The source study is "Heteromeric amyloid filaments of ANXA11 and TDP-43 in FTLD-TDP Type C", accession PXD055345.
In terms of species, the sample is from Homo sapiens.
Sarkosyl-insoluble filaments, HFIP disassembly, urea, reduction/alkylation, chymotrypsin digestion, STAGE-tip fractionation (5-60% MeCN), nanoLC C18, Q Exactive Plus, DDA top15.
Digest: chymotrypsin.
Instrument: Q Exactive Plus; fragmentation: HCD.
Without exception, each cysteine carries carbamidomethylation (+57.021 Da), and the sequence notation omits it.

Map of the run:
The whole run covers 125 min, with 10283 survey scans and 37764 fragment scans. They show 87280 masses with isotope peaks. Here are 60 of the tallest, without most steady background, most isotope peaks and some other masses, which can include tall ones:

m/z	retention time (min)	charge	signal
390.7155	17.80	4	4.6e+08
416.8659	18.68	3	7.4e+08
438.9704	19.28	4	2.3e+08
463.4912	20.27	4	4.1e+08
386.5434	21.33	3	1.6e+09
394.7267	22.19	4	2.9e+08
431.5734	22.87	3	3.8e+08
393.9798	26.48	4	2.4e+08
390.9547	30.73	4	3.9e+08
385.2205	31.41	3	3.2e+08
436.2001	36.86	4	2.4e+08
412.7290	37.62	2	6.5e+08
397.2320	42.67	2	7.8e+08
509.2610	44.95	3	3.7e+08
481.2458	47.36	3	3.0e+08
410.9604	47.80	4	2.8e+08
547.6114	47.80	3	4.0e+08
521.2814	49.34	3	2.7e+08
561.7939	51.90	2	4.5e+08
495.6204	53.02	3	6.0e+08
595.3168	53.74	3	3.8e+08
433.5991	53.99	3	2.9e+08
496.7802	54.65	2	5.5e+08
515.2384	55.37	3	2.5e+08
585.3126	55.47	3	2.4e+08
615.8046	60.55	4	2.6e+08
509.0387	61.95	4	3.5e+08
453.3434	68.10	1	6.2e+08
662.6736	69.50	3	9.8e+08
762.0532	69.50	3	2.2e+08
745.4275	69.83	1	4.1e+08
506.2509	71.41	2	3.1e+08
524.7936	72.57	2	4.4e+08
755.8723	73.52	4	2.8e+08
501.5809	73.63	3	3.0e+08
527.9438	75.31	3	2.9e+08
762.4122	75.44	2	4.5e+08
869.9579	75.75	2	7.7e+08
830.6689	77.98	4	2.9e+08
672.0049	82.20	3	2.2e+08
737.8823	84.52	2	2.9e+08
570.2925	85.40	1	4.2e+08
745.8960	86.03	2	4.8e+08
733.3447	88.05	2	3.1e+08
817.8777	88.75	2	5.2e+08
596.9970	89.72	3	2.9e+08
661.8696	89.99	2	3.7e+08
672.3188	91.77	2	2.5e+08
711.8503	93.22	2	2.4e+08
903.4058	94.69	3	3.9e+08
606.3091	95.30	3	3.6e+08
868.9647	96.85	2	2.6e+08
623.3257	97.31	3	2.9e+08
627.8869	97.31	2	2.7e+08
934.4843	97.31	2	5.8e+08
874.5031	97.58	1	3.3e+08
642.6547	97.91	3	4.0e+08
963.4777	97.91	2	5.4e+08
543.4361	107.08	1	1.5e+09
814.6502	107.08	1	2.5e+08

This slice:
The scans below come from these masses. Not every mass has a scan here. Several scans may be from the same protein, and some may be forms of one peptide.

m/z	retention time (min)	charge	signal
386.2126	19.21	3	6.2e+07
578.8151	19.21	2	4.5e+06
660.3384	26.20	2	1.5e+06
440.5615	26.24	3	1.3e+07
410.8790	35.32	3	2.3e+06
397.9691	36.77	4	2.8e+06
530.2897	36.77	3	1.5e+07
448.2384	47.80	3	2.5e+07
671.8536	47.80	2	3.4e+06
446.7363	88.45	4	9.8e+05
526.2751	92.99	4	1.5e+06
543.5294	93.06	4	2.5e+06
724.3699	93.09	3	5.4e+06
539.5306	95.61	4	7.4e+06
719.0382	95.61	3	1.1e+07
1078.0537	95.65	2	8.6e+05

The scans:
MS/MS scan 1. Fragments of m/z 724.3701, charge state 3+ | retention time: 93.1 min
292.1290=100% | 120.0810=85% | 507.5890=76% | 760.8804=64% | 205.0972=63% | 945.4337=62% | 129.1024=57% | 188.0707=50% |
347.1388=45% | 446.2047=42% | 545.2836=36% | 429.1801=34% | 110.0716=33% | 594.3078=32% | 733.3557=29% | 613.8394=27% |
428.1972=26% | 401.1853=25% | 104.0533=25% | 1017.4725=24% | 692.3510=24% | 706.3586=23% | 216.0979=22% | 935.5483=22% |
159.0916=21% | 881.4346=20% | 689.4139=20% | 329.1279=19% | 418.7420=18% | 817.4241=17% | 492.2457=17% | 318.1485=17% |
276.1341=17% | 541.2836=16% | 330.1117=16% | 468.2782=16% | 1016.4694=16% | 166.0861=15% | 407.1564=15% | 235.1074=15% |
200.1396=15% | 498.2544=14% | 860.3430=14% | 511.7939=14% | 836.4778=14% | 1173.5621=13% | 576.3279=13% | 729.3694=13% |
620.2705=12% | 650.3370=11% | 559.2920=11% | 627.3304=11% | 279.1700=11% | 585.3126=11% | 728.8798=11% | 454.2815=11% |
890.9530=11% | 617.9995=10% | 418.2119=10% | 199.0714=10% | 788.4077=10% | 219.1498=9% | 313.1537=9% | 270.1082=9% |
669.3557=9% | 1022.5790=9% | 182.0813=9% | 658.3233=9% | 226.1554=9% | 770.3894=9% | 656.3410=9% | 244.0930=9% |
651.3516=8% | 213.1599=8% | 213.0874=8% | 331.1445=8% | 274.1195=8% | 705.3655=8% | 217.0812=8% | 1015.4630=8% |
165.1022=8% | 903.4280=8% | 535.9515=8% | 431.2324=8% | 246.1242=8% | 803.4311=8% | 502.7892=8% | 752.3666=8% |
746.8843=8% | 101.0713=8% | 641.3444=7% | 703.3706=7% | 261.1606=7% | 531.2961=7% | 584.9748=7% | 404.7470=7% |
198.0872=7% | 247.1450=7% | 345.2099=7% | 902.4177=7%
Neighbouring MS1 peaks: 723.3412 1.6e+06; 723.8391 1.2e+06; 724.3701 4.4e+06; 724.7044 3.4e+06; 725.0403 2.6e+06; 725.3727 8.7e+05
Fragment assignments: Imm-M at 104.0533 | Imm-H at 110.0716 | Imm-F at 120.0810 | Imm-W at 159.0916 | b2-18 at 199.0714 | y1 at 205.0972 | b2 at 217.0812 | b3-18 at 270.1082 | y2-18 at 274.1195 | y2 at 292.1290 | internal GM(+15.99)L at 318.1485 | internal PKNVH at 576.3279 | y10^2 at 613.8394 | b6 at 620.2705 | y5 at 651.3516 | b7-64 at 669.3557 | internal PKNVHI at 689.4139 | b13^2 at 692.3510 | b7 at 733.3557 | b14-17^2 at 752.3666 | b14^2 at 760.8804 | y6 at 788.4077 | b15^2 at 817.4241 | b9-64 at 881.4346 | b16^2 at 890.9530 | b9 at 945.4337
Top candidate: DTAKGM(+15.99)LPDPKNVHIFVSW 99%
Protein: ADP/ATP translocase 1 (SLC25A4, P12235)

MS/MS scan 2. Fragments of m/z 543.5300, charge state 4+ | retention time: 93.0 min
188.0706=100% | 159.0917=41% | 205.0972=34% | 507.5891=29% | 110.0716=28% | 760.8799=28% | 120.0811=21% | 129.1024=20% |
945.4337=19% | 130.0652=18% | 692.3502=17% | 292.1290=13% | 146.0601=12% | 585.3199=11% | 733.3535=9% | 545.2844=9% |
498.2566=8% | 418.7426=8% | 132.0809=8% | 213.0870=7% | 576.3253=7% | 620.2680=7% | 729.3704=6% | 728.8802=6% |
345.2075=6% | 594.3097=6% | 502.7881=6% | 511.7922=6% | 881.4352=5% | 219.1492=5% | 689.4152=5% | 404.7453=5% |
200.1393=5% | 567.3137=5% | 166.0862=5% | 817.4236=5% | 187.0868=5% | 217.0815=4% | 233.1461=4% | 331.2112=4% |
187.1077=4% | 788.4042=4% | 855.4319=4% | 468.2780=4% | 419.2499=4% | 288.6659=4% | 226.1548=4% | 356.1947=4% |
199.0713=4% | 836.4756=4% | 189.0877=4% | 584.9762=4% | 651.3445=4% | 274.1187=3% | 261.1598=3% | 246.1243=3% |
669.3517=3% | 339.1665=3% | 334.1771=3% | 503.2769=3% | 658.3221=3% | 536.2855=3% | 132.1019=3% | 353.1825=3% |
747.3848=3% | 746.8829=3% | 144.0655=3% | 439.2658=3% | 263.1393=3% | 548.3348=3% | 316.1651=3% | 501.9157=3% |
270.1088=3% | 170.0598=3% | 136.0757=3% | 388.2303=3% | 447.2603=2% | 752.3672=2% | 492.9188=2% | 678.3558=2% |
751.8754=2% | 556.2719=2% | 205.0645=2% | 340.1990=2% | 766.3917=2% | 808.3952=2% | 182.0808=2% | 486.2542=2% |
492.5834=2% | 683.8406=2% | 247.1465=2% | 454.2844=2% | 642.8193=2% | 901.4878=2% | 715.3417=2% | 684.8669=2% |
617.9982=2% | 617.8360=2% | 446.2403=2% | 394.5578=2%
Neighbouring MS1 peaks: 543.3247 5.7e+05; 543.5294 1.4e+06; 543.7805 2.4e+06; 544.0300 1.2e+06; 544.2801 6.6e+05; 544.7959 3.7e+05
The same neutral mass as scan 1, at another charge and at about the same time. Shared peaks include scan 1's b9, b13^2, b14^2, b15^2, y1, y2, y5 and y6.
Fragment assignments: Imm-H at 110.0716 | Imm-F at 120.0811 | Imm-W at 159.0917 | y1-18 at 187.0868 | internal VS at 187.1077 | a2 at 189.0877 | b2-18 at 199.0713 | internal AK at 200.1393 | internal GM(+15.99) at 205.0645 | y1 at 205.0972 | internal PD at 213.0870 | b2 at 217.0815 | internal FV-28 at 219.1492 | internal PK at 226.1548 | internal FV at 247.1465 | internal IF at 261.1598 | b3-18 at 270.1088 | y2-18 at 274.1187 | y2 at 292.1290 | internal FVS-18 at 316.1651 | internal FVS at 334.1771 | internal PKN at 340.1990 | internal PKNV at 439.2658 | internal KGM(+15.99)L at 446.2403 | internal IFVS at 447.2603 | b14^3 at 507.5891 | b15^3 at 545.2844 | b6-64 at 556.2719 | internal PKNVH at 576.3253 | b16^3 at 594.3097 | b6 at 620.2680 | b12^2 at 642.8193 | y5 at 651.3445 | b7-64 at 669.3517 | b13-17^2 at 683.8406 | b13^2 at 692.3502 | b7-18 at 715.3417 | b7 at 733.3535 | b14-18^2 at 751.8754 | b14-17^2 at 752.3672 | b14^2 at 760.8799 | y6 at 788.4042 | b15^2 at 817.4236 | b9-64 at 881.4352 | b9 at 945.4337
Top candidate: DTAKGM(+15.99)LPDPKNVHIFVSW 99%
Protein: ADP/ATP translocase 1 (SLC25A4, P12235)

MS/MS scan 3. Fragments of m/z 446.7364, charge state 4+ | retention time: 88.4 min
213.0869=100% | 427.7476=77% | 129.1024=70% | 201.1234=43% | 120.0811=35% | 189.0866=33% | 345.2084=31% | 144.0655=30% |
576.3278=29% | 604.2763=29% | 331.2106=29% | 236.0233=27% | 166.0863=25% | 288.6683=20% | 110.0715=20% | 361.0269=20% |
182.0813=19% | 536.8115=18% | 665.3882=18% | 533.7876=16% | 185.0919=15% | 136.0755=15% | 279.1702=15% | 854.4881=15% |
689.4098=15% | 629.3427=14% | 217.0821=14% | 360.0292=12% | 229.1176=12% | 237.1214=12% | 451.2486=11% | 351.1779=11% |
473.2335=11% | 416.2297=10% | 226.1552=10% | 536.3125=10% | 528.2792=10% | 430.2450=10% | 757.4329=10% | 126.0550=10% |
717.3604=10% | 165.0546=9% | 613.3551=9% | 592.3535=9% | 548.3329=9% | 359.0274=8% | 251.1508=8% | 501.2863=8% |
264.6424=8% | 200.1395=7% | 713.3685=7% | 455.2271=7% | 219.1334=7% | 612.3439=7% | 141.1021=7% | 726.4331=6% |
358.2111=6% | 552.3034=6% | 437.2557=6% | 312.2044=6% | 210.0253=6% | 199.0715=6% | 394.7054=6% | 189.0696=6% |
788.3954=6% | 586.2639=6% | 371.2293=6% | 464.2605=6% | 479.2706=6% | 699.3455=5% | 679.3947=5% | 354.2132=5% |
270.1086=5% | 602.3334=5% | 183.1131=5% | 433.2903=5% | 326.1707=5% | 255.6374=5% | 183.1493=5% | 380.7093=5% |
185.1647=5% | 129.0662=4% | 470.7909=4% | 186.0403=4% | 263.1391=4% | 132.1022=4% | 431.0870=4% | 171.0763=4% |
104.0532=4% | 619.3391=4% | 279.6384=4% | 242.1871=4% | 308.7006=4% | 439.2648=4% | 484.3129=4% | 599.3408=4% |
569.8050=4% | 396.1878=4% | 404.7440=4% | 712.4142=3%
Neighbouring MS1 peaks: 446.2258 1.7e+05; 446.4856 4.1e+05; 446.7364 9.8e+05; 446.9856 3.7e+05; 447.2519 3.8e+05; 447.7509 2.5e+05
Fragment assignments: Imm-M at 104.0532 | Imm-H at 110.0715 | Imm-F at 120.0811 | y1 at 166.0863 | a2 at 189.0866 | b2-18 at 199.0715 | b2 at 217.0821 | b5^2 at 237.1214 | b3-18 at 270.1086 | y2 at 279.1702 | internal LPD at 326.1707 | internal NVH at 351.1779 | internal TAKG at 358.2111 | y3 at 416.2297 | y7^2 at 427.7476 | internal KGML at 430.2450 | internal PKNV at 439.2648 | b5-18 at 455.2271 | internal NVHI at 464.2605 | b5 at 473.2335 | internal KNVH at 479.2706 | y9^2 at 533.7876 | internal PKNVH at 576.3278 | b6-18 at 586.2639 | b6 at 604.2763 | y5 at 629.3427 | internal PKNVHI at 689.4098 | b7-18 at 699.3455 | b7 at 717.3604 | y6 at 757.4329 | y7 at 854.4881
Top candidate: DTAKGMLPDPKNVHIF picked at isotope +1 99%
Protein: ADP/ATP translocase 1 (SLC25A4, P12235)

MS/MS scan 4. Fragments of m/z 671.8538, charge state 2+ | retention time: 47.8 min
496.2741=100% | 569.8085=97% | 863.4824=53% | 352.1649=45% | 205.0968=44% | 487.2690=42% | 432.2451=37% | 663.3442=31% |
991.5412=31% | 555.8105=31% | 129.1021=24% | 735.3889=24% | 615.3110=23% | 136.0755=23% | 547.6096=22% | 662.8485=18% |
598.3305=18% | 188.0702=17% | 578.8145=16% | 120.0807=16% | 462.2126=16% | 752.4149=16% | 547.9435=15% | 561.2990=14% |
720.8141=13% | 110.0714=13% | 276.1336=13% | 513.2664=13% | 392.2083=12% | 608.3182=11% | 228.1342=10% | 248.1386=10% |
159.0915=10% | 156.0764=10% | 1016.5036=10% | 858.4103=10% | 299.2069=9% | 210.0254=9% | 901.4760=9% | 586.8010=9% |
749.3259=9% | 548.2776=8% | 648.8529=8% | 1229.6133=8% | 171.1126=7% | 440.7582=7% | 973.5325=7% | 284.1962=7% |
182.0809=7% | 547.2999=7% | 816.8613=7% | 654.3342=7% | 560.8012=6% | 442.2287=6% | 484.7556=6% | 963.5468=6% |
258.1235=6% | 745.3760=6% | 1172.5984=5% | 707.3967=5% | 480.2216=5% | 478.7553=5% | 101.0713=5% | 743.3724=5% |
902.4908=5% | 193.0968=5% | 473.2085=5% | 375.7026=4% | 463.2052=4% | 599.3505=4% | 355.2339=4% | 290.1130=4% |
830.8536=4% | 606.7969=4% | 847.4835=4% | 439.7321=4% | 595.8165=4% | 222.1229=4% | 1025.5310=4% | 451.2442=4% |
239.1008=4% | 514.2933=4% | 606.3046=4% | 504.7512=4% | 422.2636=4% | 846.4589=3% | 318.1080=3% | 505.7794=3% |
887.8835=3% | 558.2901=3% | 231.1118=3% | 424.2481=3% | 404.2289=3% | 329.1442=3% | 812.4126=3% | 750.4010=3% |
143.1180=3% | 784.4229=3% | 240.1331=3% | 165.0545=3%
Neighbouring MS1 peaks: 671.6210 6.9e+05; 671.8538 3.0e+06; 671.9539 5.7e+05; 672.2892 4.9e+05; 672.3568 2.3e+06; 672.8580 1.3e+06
Fragment assignments: Imm-Q at 101.0713 | Imm-H at 110.0714 | Imm-F at 120.0807 | a2 at 143.1180 | Imm-W at 159.0915 | b2 at 171.1126 | y1 at 205.0968 | b3 at 228.1342 | internal QF-28 at 248.1386 | internal QF at 276.1336 | internal GGVD at 329.1442 | y2 at 352.1649 | internal KQF at 404.2289 | internal RHK at 422.2636 | b8^2 at 432.2451 | b5 at 442.2287 | y6^2 at 451.2442 | y3-18 at 462.2126 | y3 at 480.2216 | b9-18^2 at 487.2690 | b9^2 at 496.2741 | y8^2 at 558.2901 | b10-18^2 at 560.8012 | b10-17^2 at 561.2990 | b10^2 at 569.8085 | y9^2 at 586.8010 | b6 at 598.3305 | y10-18^2 at 606.3046 | y10-17^2 at 606.7969 | y4 at 608.3182 | y10^2 at 615.3110 | prec-18^2 at 662.8485 | prec-17^2 at 663.3442 | a7 at 707.3967 | b7 at 735.3889 | y5 at 745.3760 | b8-17 at 846.4589 | b8 at 863.4824 | y6 at 901.4760 | a9 at 963.5468 | b9-18 at 973.5325 | b9 at 991.5412 | y7 at 1016.5036 | y9 at 1172.5984 | y10 at 1229.6133
Top candidate: LGGVDRHKQFW 99%
Protein: ADP/ATP translocase 1 (SLC25A4, P12235)

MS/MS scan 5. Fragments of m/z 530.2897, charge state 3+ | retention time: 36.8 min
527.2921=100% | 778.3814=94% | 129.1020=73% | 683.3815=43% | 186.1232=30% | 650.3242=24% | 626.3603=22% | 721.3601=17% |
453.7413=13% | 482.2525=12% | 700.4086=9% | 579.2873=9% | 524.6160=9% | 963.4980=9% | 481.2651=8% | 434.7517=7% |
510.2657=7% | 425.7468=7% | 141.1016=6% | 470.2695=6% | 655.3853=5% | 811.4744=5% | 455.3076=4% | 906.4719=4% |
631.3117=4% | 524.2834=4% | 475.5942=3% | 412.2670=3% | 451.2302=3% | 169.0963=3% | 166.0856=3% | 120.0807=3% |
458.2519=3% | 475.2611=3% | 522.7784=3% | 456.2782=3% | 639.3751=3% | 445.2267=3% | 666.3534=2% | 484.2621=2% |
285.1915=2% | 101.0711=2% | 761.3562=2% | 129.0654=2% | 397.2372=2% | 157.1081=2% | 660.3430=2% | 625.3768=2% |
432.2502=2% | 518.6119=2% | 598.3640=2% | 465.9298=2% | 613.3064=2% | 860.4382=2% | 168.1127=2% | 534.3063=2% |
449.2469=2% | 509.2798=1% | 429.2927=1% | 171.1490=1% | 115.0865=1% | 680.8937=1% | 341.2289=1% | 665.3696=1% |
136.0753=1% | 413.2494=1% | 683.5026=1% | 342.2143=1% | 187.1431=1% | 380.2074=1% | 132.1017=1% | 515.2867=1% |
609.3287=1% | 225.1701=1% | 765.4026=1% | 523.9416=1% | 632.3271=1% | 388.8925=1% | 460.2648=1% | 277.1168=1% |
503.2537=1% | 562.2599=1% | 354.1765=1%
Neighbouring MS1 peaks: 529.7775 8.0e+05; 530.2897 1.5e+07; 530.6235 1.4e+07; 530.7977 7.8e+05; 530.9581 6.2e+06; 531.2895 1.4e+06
Fragment assignments: Imm-Q at 101.0711 | Imm-F at 120.0807 | internal GA at 129.0654 | y1 at 166.0856 | internal GK at 186.1232 | y2-18 at 277.1168 | internal VGK at 285.1915 | b3 at 341.2289 | internal VGKG at 342.2143 | b8-18^2 at 397.2372 | b4 at 412.2670 | b9-18^2 at 425.7468 | b9^2 at 434.7517 | y8-17^2 at 445.2267 | y3 at 451.2302 | y8^2 at 453.7413 | b10^2 at 470.2695 | y9^2 at 482.2525 | b5-18 at 509.2798 | b5-17 at 510.2657 | y10-18^2 at 522.7784 | prec-18^3 at 524.2834 | prec-17^3 at 524.6160 | b5 at 527.2921 | y4-17 at 562.2599 | y4 at 579.2873 | a6 at 598.3640 | b6-17 at 609.3287 | b6 at 626.3603 | y5 at 650.3242 | a7 at 655.3853 | y13^2 at 660.3430 | b7-18 at 665.3696 | b7-17 at 666.3534 | b7 at 683.3815 | y6 at 721.3601 | y7-17 at 761.3562 | y7 at 778.3814 | b8 at 811.4744 | y8 at 906.4719 | y9 at 963.4980
Top candidate: RLAADVGKGAAQREF 99%
Protein: ADP/ATP translocase 1 (SLC25A4, P12235)

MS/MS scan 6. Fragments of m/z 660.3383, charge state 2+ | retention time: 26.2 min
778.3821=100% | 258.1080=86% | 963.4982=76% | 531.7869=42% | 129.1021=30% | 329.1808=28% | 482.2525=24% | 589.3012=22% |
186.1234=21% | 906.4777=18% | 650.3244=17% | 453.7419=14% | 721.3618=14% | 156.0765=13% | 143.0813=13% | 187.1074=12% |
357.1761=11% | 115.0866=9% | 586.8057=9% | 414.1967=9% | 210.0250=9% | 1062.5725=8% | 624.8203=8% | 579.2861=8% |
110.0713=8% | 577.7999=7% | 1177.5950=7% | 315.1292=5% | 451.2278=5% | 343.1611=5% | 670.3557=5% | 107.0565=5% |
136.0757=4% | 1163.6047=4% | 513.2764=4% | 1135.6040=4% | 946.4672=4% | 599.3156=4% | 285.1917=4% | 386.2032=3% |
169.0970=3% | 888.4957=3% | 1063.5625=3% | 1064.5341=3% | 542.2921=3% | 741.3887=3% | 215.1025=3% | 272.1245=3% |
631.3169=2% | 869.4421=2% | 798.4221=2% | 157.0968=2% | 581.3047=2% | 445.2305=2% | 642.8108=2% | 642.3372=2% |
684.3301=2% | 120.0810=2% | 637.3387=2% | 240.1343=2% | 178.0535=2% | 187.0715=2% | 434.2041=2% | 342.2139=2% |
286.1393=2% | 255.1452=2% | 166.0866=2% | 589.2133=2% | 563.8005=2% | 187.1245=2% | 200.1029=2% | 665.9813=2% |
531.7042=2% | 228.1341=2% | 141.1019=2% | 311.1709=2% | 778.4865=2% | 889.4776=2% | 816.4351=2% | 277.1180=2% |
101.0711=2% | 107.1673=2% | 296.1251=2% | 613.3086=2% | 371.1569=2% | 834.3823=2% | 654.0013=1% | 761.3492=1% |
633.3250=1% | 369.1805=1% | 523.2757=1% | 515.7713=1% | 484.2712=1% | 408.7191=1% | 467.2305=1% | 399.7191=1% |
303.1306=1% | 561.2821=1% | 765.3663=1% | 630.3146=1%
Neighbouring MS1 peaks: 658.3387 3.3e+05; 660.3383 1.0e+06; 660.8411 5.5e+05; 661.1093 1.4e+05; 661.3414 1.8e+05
Against scan 5, the neutral mass is about 269.19 Da lighter. The peaks in common include scan 5's y4, y5, y6, y7, y8, y8^2, y9 and y9^2. Shifted by that mass: scan 5's b4 to 143.0813 (b2 here), b5 to 258.1080 (b3 here), b6 to 357.1761 (b4 here), b7 to 414.1967 (b5 here), b8 to 542.2921 (b6 here).
Fragment assignments: Imm-Q at 101.0711 | a2 at 115.0866 | Imm-F at 120.0810 | internal VG-28 at 129.1021 | b2 at 143.0813 | internal VG at 157.0968 | y1 at 166.0866 | internal GK at 186.1234 | internal AD at 187.0715 | internal DV-28 at 187.1074 | internal GK iso1 at 187.1245 | internal AQ at 200.1029 | internal DV at 215.1025 | b3 at 258.1080 | internal DVG at 272.1245 | y2-18 at 277.1180 | internal VGK at 285.1917 | internal ADV at 286.1393 | a4 at 329.1808 | internal VGKG at 342.2139 | internal ADVG at 343.1611 | b4 at 357.1761 | a5 at 386.2032 | b5 at 414.1967 | y3-17 at 434.2041 | y8-17^2 at 445.2305 | y3 at 451.2278 | y8^2 at 453.7419 | y9^2 at 482.2525 | b11^2 at 513.2764 | y10-17^2 at 523.2757 | y10^2 at 531.7869 | b6 at 542.2921 | y4-18 at 561.2821 | b12^2 at 577.7999 | y4 at 579.2861 | b7-18 at 581.3047 | y11^2 at 589.3012 | b7 at 599.3156 | y12^2 at 624.8203 | y5 at 650.3244 | b8 at 670.3557 | y6 at 721.3618 | b9 at 741.3887 | y7-17 at 761.3492 | y7 at 778.3821 | b10 at 869.4421 | y8 at 906.4777 | y9-17 at 946.4672 | y9 at 963.4982 | y10 at 1062.5725 | y11 at 1177.5950
Top candidate: AADVGKGAAQREF 99%
Protein: ADP/ATP translocase 1 (SLC25A4, P12235)

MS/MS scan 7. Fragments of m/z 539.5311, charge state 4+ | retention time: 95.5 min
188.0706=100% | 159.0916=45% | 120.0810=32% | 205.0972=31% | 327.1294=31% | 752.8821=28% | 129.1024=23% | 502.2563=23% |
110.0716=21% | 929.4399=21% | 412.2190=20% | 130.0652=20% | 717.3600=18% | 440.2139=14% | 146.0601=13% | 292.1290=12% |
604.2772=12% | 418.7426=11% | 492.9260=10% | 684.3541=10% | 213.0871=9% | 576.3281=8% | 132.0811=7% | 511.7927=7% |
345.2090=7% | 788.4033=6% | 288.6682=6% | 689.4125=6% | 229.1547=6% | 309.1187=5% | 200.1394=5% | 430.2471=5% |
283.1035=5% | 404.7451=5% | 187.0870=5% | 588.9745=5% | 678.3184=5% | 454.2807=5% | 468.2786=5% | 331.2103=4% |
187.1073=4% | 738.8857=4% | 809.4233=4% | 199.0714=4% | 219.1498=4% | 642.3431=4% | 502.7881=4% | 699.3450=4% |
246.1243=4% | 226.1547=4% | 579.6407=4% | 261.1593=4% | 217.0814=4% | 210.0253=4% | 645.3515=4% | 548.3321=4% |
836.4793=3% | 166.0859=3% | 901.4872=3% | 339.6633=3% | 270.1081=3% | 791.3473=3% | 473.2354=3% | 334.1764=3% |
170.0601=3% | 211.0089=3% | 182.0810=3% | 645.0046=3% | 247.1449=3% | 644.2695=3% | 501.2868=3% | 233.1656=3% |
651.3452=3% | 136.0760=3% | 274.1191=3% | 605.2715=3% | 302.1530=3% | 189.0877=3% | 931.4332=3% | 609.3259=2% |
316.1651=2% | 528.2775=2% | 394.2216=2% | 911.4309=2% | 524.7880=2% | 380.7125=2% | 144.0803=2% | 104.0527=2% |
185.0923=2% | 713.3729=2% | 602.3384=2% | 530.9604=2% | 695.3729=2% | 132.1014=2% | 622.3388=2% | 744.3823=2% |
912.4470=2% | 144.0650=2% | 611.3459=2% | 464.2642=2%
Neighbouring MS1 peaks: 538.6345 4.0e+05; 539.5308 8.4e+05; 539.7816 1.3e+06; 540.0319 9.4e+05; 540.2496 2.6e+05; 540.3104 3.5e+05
Relative to scan 1, this peptide measures about 15.99 Da lighter. The peaks in common include scan 1's b2, y1, y2, y5 and y6. Moved by the same mass, divided by the ion's charge: that scan's b6 to 604.2772, b7 to 717.3600, b9 to 929.4399, b13^2 to 684.3541, b14^2 to 752.8821.
Fragment assignments: Imm-M at 104.0527 | Imm-H at 110.0716 | Imm-F at 120.0810 | Imm-W at 159.0916 | y1-18 at 187.0870 | a2 at 189.0877 | b2-18 at 199.0714 | y1 at 205.0972 | b2 at 217.0814 | b3-18 at 270.1081 | y2-18 at 274.1191 | y2 at 292.1290 | internal GML at 302.1530 | internal FVS-18 at 316.1651 | internal FVS at 334.1764 | internal KGML at 430.2471 | internal NVHI at 464.2642 | b5 at 473.2354 | b14^3 at 502.2563 | internal PKNVH at 576.3281 | b16^3 at 588.9745 | b6 at 604.2772 | y5 at 651.3452 | b13^2 at 684.3541 | internal PKNVHI at 689.4125 | b7-18 at 699.3450 | b7 at 717.3600 | b14^2 at 752.8821 | y6 at 788.4033 | b15^2 at 809.4233 | b9-18 at 911.4309 | b9 at 929.4399
Top candidate: DTAKGMLPDPKNVHIFVSW 99%
Protein: ADP/ATP translocase 1 (SLC25A4, P12235)

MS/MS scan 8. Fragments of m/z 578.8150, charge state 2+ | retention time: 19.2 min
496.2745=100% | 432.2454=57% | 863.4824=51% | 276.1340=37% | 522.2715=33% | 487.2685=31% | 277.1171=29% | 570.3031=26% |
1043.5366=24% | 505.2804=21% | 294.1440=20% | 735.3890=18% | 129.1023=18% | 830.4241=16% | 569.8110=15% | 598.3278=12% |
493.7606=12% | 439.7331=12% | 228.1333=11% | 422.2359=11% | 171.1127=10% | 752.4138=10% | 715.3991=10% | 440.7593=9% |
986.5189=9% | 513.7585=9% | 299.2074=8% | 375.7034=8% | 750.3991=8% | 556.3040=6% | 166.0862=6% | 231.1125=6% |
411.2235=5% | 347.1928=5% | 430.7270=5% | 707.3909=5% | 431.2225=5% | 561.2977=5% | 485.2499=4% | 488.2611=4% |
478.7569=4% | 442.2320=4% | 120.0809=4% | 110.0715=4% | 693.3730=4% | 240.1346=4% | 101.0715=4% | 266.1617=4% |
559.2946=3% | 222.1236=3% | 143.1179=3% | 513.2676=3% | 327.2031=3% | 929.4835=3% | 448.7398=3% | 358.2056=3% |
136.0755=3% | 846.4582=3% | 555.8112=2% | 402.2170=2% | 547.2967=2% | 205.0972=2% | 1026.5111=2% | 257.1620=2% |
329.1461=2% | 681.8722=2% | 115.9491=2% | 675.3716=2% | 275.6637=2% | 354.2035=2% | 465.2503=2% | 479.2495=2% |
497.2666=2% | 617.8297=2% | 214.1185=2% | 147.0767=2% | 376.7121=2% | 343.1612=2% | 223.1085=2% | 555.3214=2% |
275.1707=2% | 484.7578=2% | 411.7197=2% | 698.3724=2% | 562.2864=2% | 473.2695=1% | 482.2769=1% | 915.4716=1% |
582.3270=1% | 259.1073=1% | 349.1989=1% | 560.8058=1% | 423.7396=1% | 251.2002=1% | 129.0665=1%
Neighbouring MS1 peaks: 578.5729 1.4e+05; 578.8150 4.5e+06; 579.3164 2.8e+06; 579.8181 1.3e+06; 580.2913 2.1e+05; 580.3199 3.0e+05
Against scan 4, this peptide measures about 186.08 Da lighter. The peaks in common include scan 4's b2, b3, b5, b6, b7, b8, b8^2 and b9^2. Shifted by that mass: that scan's y2 to 166.0862 (y1 here), y3 to 294.1440 (y2 here), y4 to 422.2359 (y3 here), y5 to 559.2946 (y4 here), y6 to 715.3991 (y5 here).
Fragment assignments: Imm-Q at 101.0715 | Imm-H at 110.0715 | Imm-F at 120.0809 | a2 at 143.1179 | y1 at 166.0862 | b2 at 171.1127 | internal GGV at 214.1185 | b3 at 228.1333 | internal KQ at 257.1620 | internal HK at 266.1617 | y2-18 at 276.1340 | y2-17 at 277.1171 | y2 at 294.1440 | a4 at 299.2074 | b4 at 327.2031 | internal GGVD at 329.1461 | y5^2 at 358.2056 | y3 at 422.2359 | b8^2 at 432.2454 | b5 at 442.2320 | y7^2 at 465.2503 | y8-18^2 at 484.7578 | y8-17^2 at 485.2499 | b9-18^2 at 487.2685 | y8^2 at 493.7606 | b9^2 at 496.2745 | y9-18^2 at 513.2676 | y9-17^2 at 513.7585 | y9^2 at 522.2715 | y4 at 559.2946 | prec-18^2 at 569.8110 | prec-17^2 at 570.3031 | b6 at 598.3278 | y5-17 at 698.3724 | a7 at 707.3909 | y5 at 715.3991 | b7 at 735.3890 | y6 at 830.4241 | b8-17 at 846.4582 | b8 at 863.4824 | y8 at 986.5189 | y9-17 at 1026.5111 | y9 at 1043.5366
Top candidate: LGGVDRHKQF 99%
Protein: ADP/ATP translocase 1 (SLC25A4, P12235)

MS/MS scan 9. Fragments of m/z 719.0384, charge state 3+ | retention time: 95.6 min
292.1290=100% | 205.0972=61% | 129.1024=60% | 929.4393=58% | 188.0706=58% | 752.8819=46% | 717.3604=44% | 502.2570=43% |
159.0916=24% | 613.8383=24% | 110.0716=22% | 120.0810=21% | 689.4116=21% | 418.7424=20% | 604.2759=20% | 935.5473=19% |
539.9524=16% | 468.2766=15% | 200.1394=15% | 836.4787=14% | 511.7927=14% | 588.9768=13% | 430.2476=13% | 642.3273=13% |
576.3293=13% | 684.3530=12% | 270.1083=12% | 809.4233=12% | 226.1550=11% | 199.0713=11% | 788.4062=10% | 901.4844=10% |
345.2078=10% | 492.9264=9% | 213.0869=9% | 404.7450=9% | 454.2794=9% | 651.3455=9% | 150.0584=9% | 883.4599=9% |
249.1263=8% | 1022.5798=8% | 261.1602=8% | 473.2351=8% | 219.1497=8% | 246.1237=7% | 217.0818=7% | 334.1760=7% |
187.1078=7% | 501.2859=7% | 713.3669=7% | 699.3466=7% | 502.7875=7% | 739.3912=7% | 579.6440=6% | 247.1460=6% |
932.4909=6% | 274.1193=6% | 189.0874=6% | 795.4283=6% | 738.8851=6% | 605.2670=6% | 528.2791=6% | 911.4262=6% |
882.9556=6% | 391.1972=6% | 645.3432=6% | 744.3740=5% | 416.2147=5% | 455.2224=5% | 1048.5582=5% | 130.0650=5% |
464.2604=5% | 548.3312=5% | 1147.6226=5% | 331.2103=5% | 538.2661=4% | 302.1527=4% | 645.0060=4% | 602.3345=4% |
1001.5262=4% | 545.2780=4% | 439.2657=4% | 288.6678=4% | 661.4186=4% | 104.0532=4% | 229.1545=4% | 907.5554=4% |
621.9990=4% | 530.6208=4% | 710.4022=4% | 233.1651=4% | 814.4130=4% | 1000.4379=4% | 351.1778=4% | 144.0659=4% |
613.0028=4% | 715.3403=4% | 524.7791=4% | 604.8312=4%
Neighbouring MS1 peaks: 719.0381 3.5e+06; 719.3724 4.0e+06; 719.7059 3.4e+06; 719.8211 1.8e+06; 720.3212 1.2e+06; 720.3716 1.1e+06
Same neutral mass as scan 7, at another charge and at about the same time. Shared peaks include that scan's b9, b13^2, b14^2, b15^2, y1, y2, y5 and y6.
Fragment assignments: Imm-M at 104.0532 | Imm-H at 110.0716 | Imm-F at 120.0810 | Imm-W at 159.0916 | internal VS at 187.1078 | a2 at 189.0874 | b2-18 at 199.0713 | internal AK at 200.1394 | y1 at 205.0972 | internal PD at 213.0869 | b2 at 217.0818 | internal FV-28 at 219.1497 | internal PK at 226.1550 | internal IF-28 at 233.1651 | internal FV at 247.1460 | internal IF at 261.1602 | b3-18 at 270.1083 | y2-18 at 274.1193 | y2 at 292.1290 | internal GML at 302.1527 | internal FVS at 334.1760 | internal NVH at 351.1778 | y3 at 391.1972 | b4 at 416.2147 | internal KGML at 430.2476 | internal PKNV at 439.2657 | b5-18 at 455.2224 | internal NVHI at 464.2604 | b5 at 473.2351 | y4 at 538.2661 | internal PKNVH at 576.3293 | b6 at 604.2759 | y10-18^2 at 604.8312 | y10^2 at 613.8383 | y5 at 651.3455 | b13^2 at 684.3530 | internal PKNVHI at 689.4116 | b7-18 at 699.3466 | prec-17^3 at 713.3669 | b7 at 717.3604 | b14-17^2 at 744.3740 | b14^2 at 752.8819 | y6 at 788.4062 | b15^2 at 809.4233 | b8 at 814.4130 | b16^2 at 882.9556 | b16^2 iso1 at 883.4599 | b9-18 at 911.4262 | b9 at 929.4393 | b17^2 at 932.4909 | y8 at 1001.5262
Top candidate: DTAKGMLPDPKNVHIFVSW 99%
Protein: ADP/ATP translocase 1 (SLC25A4, P12235)

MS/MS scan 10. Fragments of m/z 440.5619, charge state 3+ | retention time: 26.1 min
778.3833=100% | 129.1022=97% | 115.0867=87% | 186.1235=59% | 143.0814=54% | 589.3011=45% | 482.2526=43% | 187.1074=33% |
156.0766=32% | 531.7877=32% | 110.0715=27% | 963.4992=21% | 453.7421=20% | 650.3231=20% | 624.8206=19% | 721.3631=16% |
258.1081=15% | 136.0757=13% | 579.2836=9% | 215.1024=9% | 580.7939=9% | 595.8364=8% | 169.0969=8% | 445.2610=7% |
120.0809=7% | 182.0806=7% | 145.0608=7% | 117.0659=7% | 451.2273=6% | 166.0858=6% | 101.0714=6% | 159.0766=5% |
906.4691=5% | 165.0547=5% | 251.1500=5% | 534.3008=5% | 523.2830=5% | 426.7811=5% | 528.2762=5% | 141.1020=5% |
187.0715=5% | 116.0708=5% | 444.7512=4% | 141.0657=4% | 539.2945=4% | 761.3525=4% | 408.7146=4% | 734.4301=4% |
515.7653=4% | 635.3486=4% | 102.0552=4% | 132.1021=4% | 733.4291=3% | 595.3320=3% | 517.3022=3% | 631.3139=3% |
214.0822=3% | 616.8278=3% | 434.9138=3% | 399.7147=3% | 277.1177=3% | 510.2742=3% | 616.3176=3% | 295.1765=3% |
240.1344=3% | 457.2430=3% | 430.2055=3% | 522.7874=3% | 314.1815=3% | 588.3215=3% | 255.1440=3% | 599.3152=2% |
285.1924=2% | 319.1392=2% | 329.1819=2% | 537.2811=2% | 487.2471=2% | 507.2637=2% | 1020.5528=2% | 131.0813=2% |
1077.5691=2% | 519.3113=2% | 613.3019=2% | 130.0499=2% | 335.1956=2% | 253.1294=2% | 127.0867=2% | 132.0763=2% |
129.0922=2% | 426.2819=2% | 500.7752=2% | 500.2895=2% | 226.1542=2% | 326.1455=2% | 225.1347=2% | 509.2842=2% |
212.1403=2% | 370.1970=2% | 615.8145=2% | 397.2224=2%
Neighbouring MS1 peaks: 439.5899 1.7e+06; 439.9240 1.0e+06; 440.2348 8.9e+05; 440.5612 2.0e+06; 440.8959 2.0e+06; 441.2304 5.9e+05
The same neutral mass as scan 6, at another charge and at about the same time. Shared peaks include scan 6's y6, y7, y8^2, y9, y9^2, y10^2, y11^2 and y12^2.
Fragment assignments: Imm-Q at 101.0714 | Imm-E at 102.0552 | a2 at 115.0867 | Imm-F at 120.0809 | b2 at 143.0814 | internal AD-28 at 159.0766 | y1 at 166.0858 | internal GK at 186.1235 | internal AD at 187.0715 | internal DV-28 at 187.1074 | internal DV at 215.1024 | b3 at 258.1081 | y2-18 at 277.1177 | internal VGK at 285.1924 | internal GKGA at 314.1815 | y3 at 451.2273 | y8^2 at 453.7421 | y9^2 at 482.2526 | y10-18^2 at 522.7874 | y10^2 at 531.7877 | y4 at 579.2836 | y11^2 at 589.3011 | b7 at 599.3152 | y12-18^2 at 615.8145 | y12^2 at 624.8206 | y5 at 650.3231 | y6 at 721.3631 | y7-17 at 761.3525 | y7 at 778.3833 | y9 at 963.4992
Top candidate: AADVGKGAAQREF 99%
Protein: ADP/ATP translocase 1 (SLC25A4, P12235)

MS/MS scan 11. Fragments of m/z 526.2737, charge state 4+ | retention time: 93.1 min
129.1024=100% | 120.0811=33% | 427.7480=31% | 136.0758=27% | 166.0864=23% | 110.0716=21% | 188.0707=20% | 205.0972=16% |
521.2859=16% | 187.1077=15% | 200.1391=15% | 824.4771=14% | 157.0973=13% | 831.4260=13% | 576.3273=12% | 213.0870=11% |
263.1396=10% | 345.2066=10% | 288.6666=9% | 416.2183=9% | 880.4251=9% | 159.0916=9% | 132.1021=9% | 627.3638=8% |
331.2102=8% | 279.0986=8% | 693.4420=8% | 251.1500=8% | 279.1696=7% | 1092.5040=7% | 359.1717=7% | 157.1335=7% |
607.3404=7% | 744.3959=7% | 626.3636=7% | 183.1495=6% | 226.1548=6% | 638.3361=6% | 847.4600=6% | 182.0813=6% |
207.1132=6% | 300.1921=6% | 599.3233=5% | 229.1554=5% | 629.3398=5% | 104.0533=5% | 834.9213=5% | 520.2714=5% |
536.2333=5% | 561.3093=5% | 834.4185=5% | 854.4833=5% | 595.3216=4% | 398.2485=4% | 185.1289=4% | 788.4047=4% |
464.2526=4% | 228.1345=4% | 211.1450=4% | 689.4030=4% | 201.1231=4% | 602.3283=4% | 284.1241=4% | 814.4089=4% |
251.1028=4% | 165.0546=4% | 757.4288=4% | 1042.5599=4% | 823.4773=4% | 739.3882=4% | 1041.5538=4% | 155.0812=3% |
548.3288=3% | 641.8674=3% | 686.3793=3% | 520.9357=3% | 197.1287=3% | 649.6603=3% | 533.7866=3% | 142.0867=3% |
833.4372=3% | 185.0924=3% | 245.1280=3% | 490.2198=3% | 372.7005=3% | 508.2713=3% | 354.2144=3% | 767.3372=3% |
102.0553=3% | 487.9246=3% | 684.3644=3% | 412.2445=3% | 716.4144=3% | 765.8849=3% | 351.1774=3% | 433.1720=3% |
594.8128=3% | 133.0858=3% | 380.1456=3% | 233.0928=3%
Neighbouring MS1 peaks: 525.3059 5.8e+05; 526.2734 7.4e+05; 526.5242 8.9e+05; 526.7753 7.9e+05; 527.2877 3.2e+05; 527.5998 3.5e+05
Fragment assignments: Imm-M at 104.0533 | Imm-H at 110.0716 | Imm-F at 120.0811 | a2 at 129.1024 | Imm-Y at 136.0758 | b2 at 157.0973 | y1 at 166.0864 | y2 at 279.1696 | internal NVH at 351.1774 | internal YDT at 380.1456 | y7^2 at 427.7480 | y9^2 at 533.7866 | b5 at 536.2333 | internal PKNVH at 576.3273 | y5 at 629.3398 | y12^2 at 684.3644 | y6 at 757.4288 | b16-18^2 at 834.9213 | y7 at 854.4833
Top candidate: GVYDTAKGMLPDPKNVHIF 98%
Protein: ADP/ATP translocase 1 (SLC25A4, P12235)

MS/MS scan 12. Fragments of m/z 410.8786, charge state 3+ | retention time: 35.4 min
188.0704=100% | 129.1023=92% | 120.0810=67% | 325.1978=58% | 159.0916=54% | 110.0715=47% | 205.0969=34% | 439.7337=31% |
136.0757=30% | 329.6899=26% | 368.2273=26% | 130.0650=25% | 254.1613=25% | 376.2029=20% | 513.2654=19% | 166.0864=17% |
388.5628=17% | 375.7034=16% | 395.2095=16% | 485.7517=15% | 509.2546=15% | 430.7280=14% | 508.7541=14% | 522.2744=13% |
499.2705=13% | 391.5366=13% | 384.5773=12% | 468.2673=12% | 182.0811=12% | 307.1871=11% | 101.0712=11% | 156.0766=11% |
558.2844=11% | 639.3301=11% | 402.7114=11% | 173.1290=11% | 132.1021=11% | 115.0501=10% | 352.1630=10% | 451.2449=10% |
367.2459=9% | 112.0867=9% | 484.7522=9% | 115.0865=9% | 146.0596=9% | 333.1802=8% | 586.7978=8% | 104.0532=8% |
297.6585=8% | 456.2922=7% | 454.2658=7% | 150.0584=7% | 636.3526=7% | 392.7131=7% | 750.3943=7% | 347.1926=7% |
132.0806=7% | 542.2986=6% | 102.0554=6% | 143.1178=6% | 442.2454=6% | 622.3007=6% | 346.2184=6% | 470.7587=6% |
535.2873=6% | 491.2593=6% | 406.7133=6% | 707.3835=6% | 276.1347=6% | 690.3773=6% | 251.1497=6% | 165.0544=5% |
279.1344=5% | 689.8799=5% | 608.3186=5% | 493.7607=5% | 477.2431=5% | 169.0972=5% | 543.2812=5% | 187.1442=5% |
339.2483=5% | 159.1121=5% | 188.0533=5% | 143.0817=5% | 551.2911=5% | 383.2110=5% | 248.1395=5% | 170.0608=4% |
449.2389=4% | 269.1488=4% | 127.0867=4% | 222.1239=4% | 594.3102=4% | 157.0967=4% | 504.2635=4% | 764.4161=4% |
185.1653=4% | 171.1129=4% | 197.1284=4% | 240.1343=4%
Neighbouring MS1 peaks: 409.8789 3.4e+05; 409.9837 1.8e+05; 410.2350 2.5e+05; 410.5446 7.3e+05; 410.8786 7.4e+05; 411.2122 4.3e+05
Fragment assignments: Imm-Q at 101.0712 | Imm-H at 110.0715 | Imm-R-17 at 112.0867 | b2 at 115.0501 | Imm-F at 120.0810 | Imm-W at 159.0916 | y1 at 205.0969 | y2 at 352.1630 | b7^2 at 375.7034 | b7^2 iso1 at 376.2029 | y9^3 at 391.5366 | b8-18^2 at 430.7280 | b8^2 at 439.7337 | y6^2 at 451.2449 | b9-18^2 at 504.2635 | y7^2 at 508.7541 | y7^2 iso1 at 509.2546 | b9^2 at 513.2654 | y8^2 at 558.2844 | y9^2 at 586.7978 | a6 at 594.3102 | y4 at 608.3186 | b6 at 622.3007 | b7 at 750.3943
Top candidate: GGVDRHKQFW picked at isotope +1 99%
Protein: ADP/ATP translocase 1 (SLC25A4, P12235)

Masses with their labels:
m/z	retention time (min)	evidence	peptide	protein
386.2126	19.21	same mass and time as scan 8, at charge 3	LGGVDRHKQF	SLC25A4
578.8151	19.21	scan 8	LGGVDRHKQF	SLC25A4
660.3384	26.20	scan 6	AADVGKGAAQREF	SLC25A4
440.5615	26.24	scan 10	AADVGKGAAQREF	SLC25A4
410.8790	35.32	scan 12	GGVDRHKQFW picked at isotope +1	SLC25A4
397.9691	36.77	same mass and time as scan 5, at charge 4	RLAADVGKGAAQREF	SLC25A4
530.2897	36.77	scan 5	RLAADVGKGAAQREF	SLC25A4
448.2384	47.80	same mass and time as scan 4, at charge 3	LGGVDRHKQFW	SLC25A4
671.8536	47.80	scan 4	LGGVDRHKQFW	SLC25A4
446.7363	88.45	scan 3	DTAKGMLPDPKNVHIF picked at isotope +1	SLC25A4
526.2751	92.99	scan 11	GVYDTAKGMLPDPKNVHIF	SLC25A4
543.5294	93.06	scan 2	DTAKGM(+15.99)LPDPKNVHIFVSW	SLC25A4
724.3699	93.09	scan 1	DTAKGM(+15.99)LPDPKNVHIFVSW	SLC25A4
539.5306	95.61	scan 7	DTAKGMLPDPKNVHIFVSW	SLC25A4
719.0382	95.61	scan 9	DTAKGMLPDPKNVHIFVSW	SLC25A4
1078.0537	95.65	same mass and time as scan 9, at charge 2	DTAKGMLPDPKNVHIFVSW	SLC25A4

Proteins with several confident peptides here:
- Scans 1, 2, 3, 4, 5, 6, 7, 8, 9, 10, 11 and 12: 8 peptides of ADP/ATP translocase 1 (SLC25A4, P12235). These scans cover residues 100-110, 140-154 and 193-214 of its 298 residues.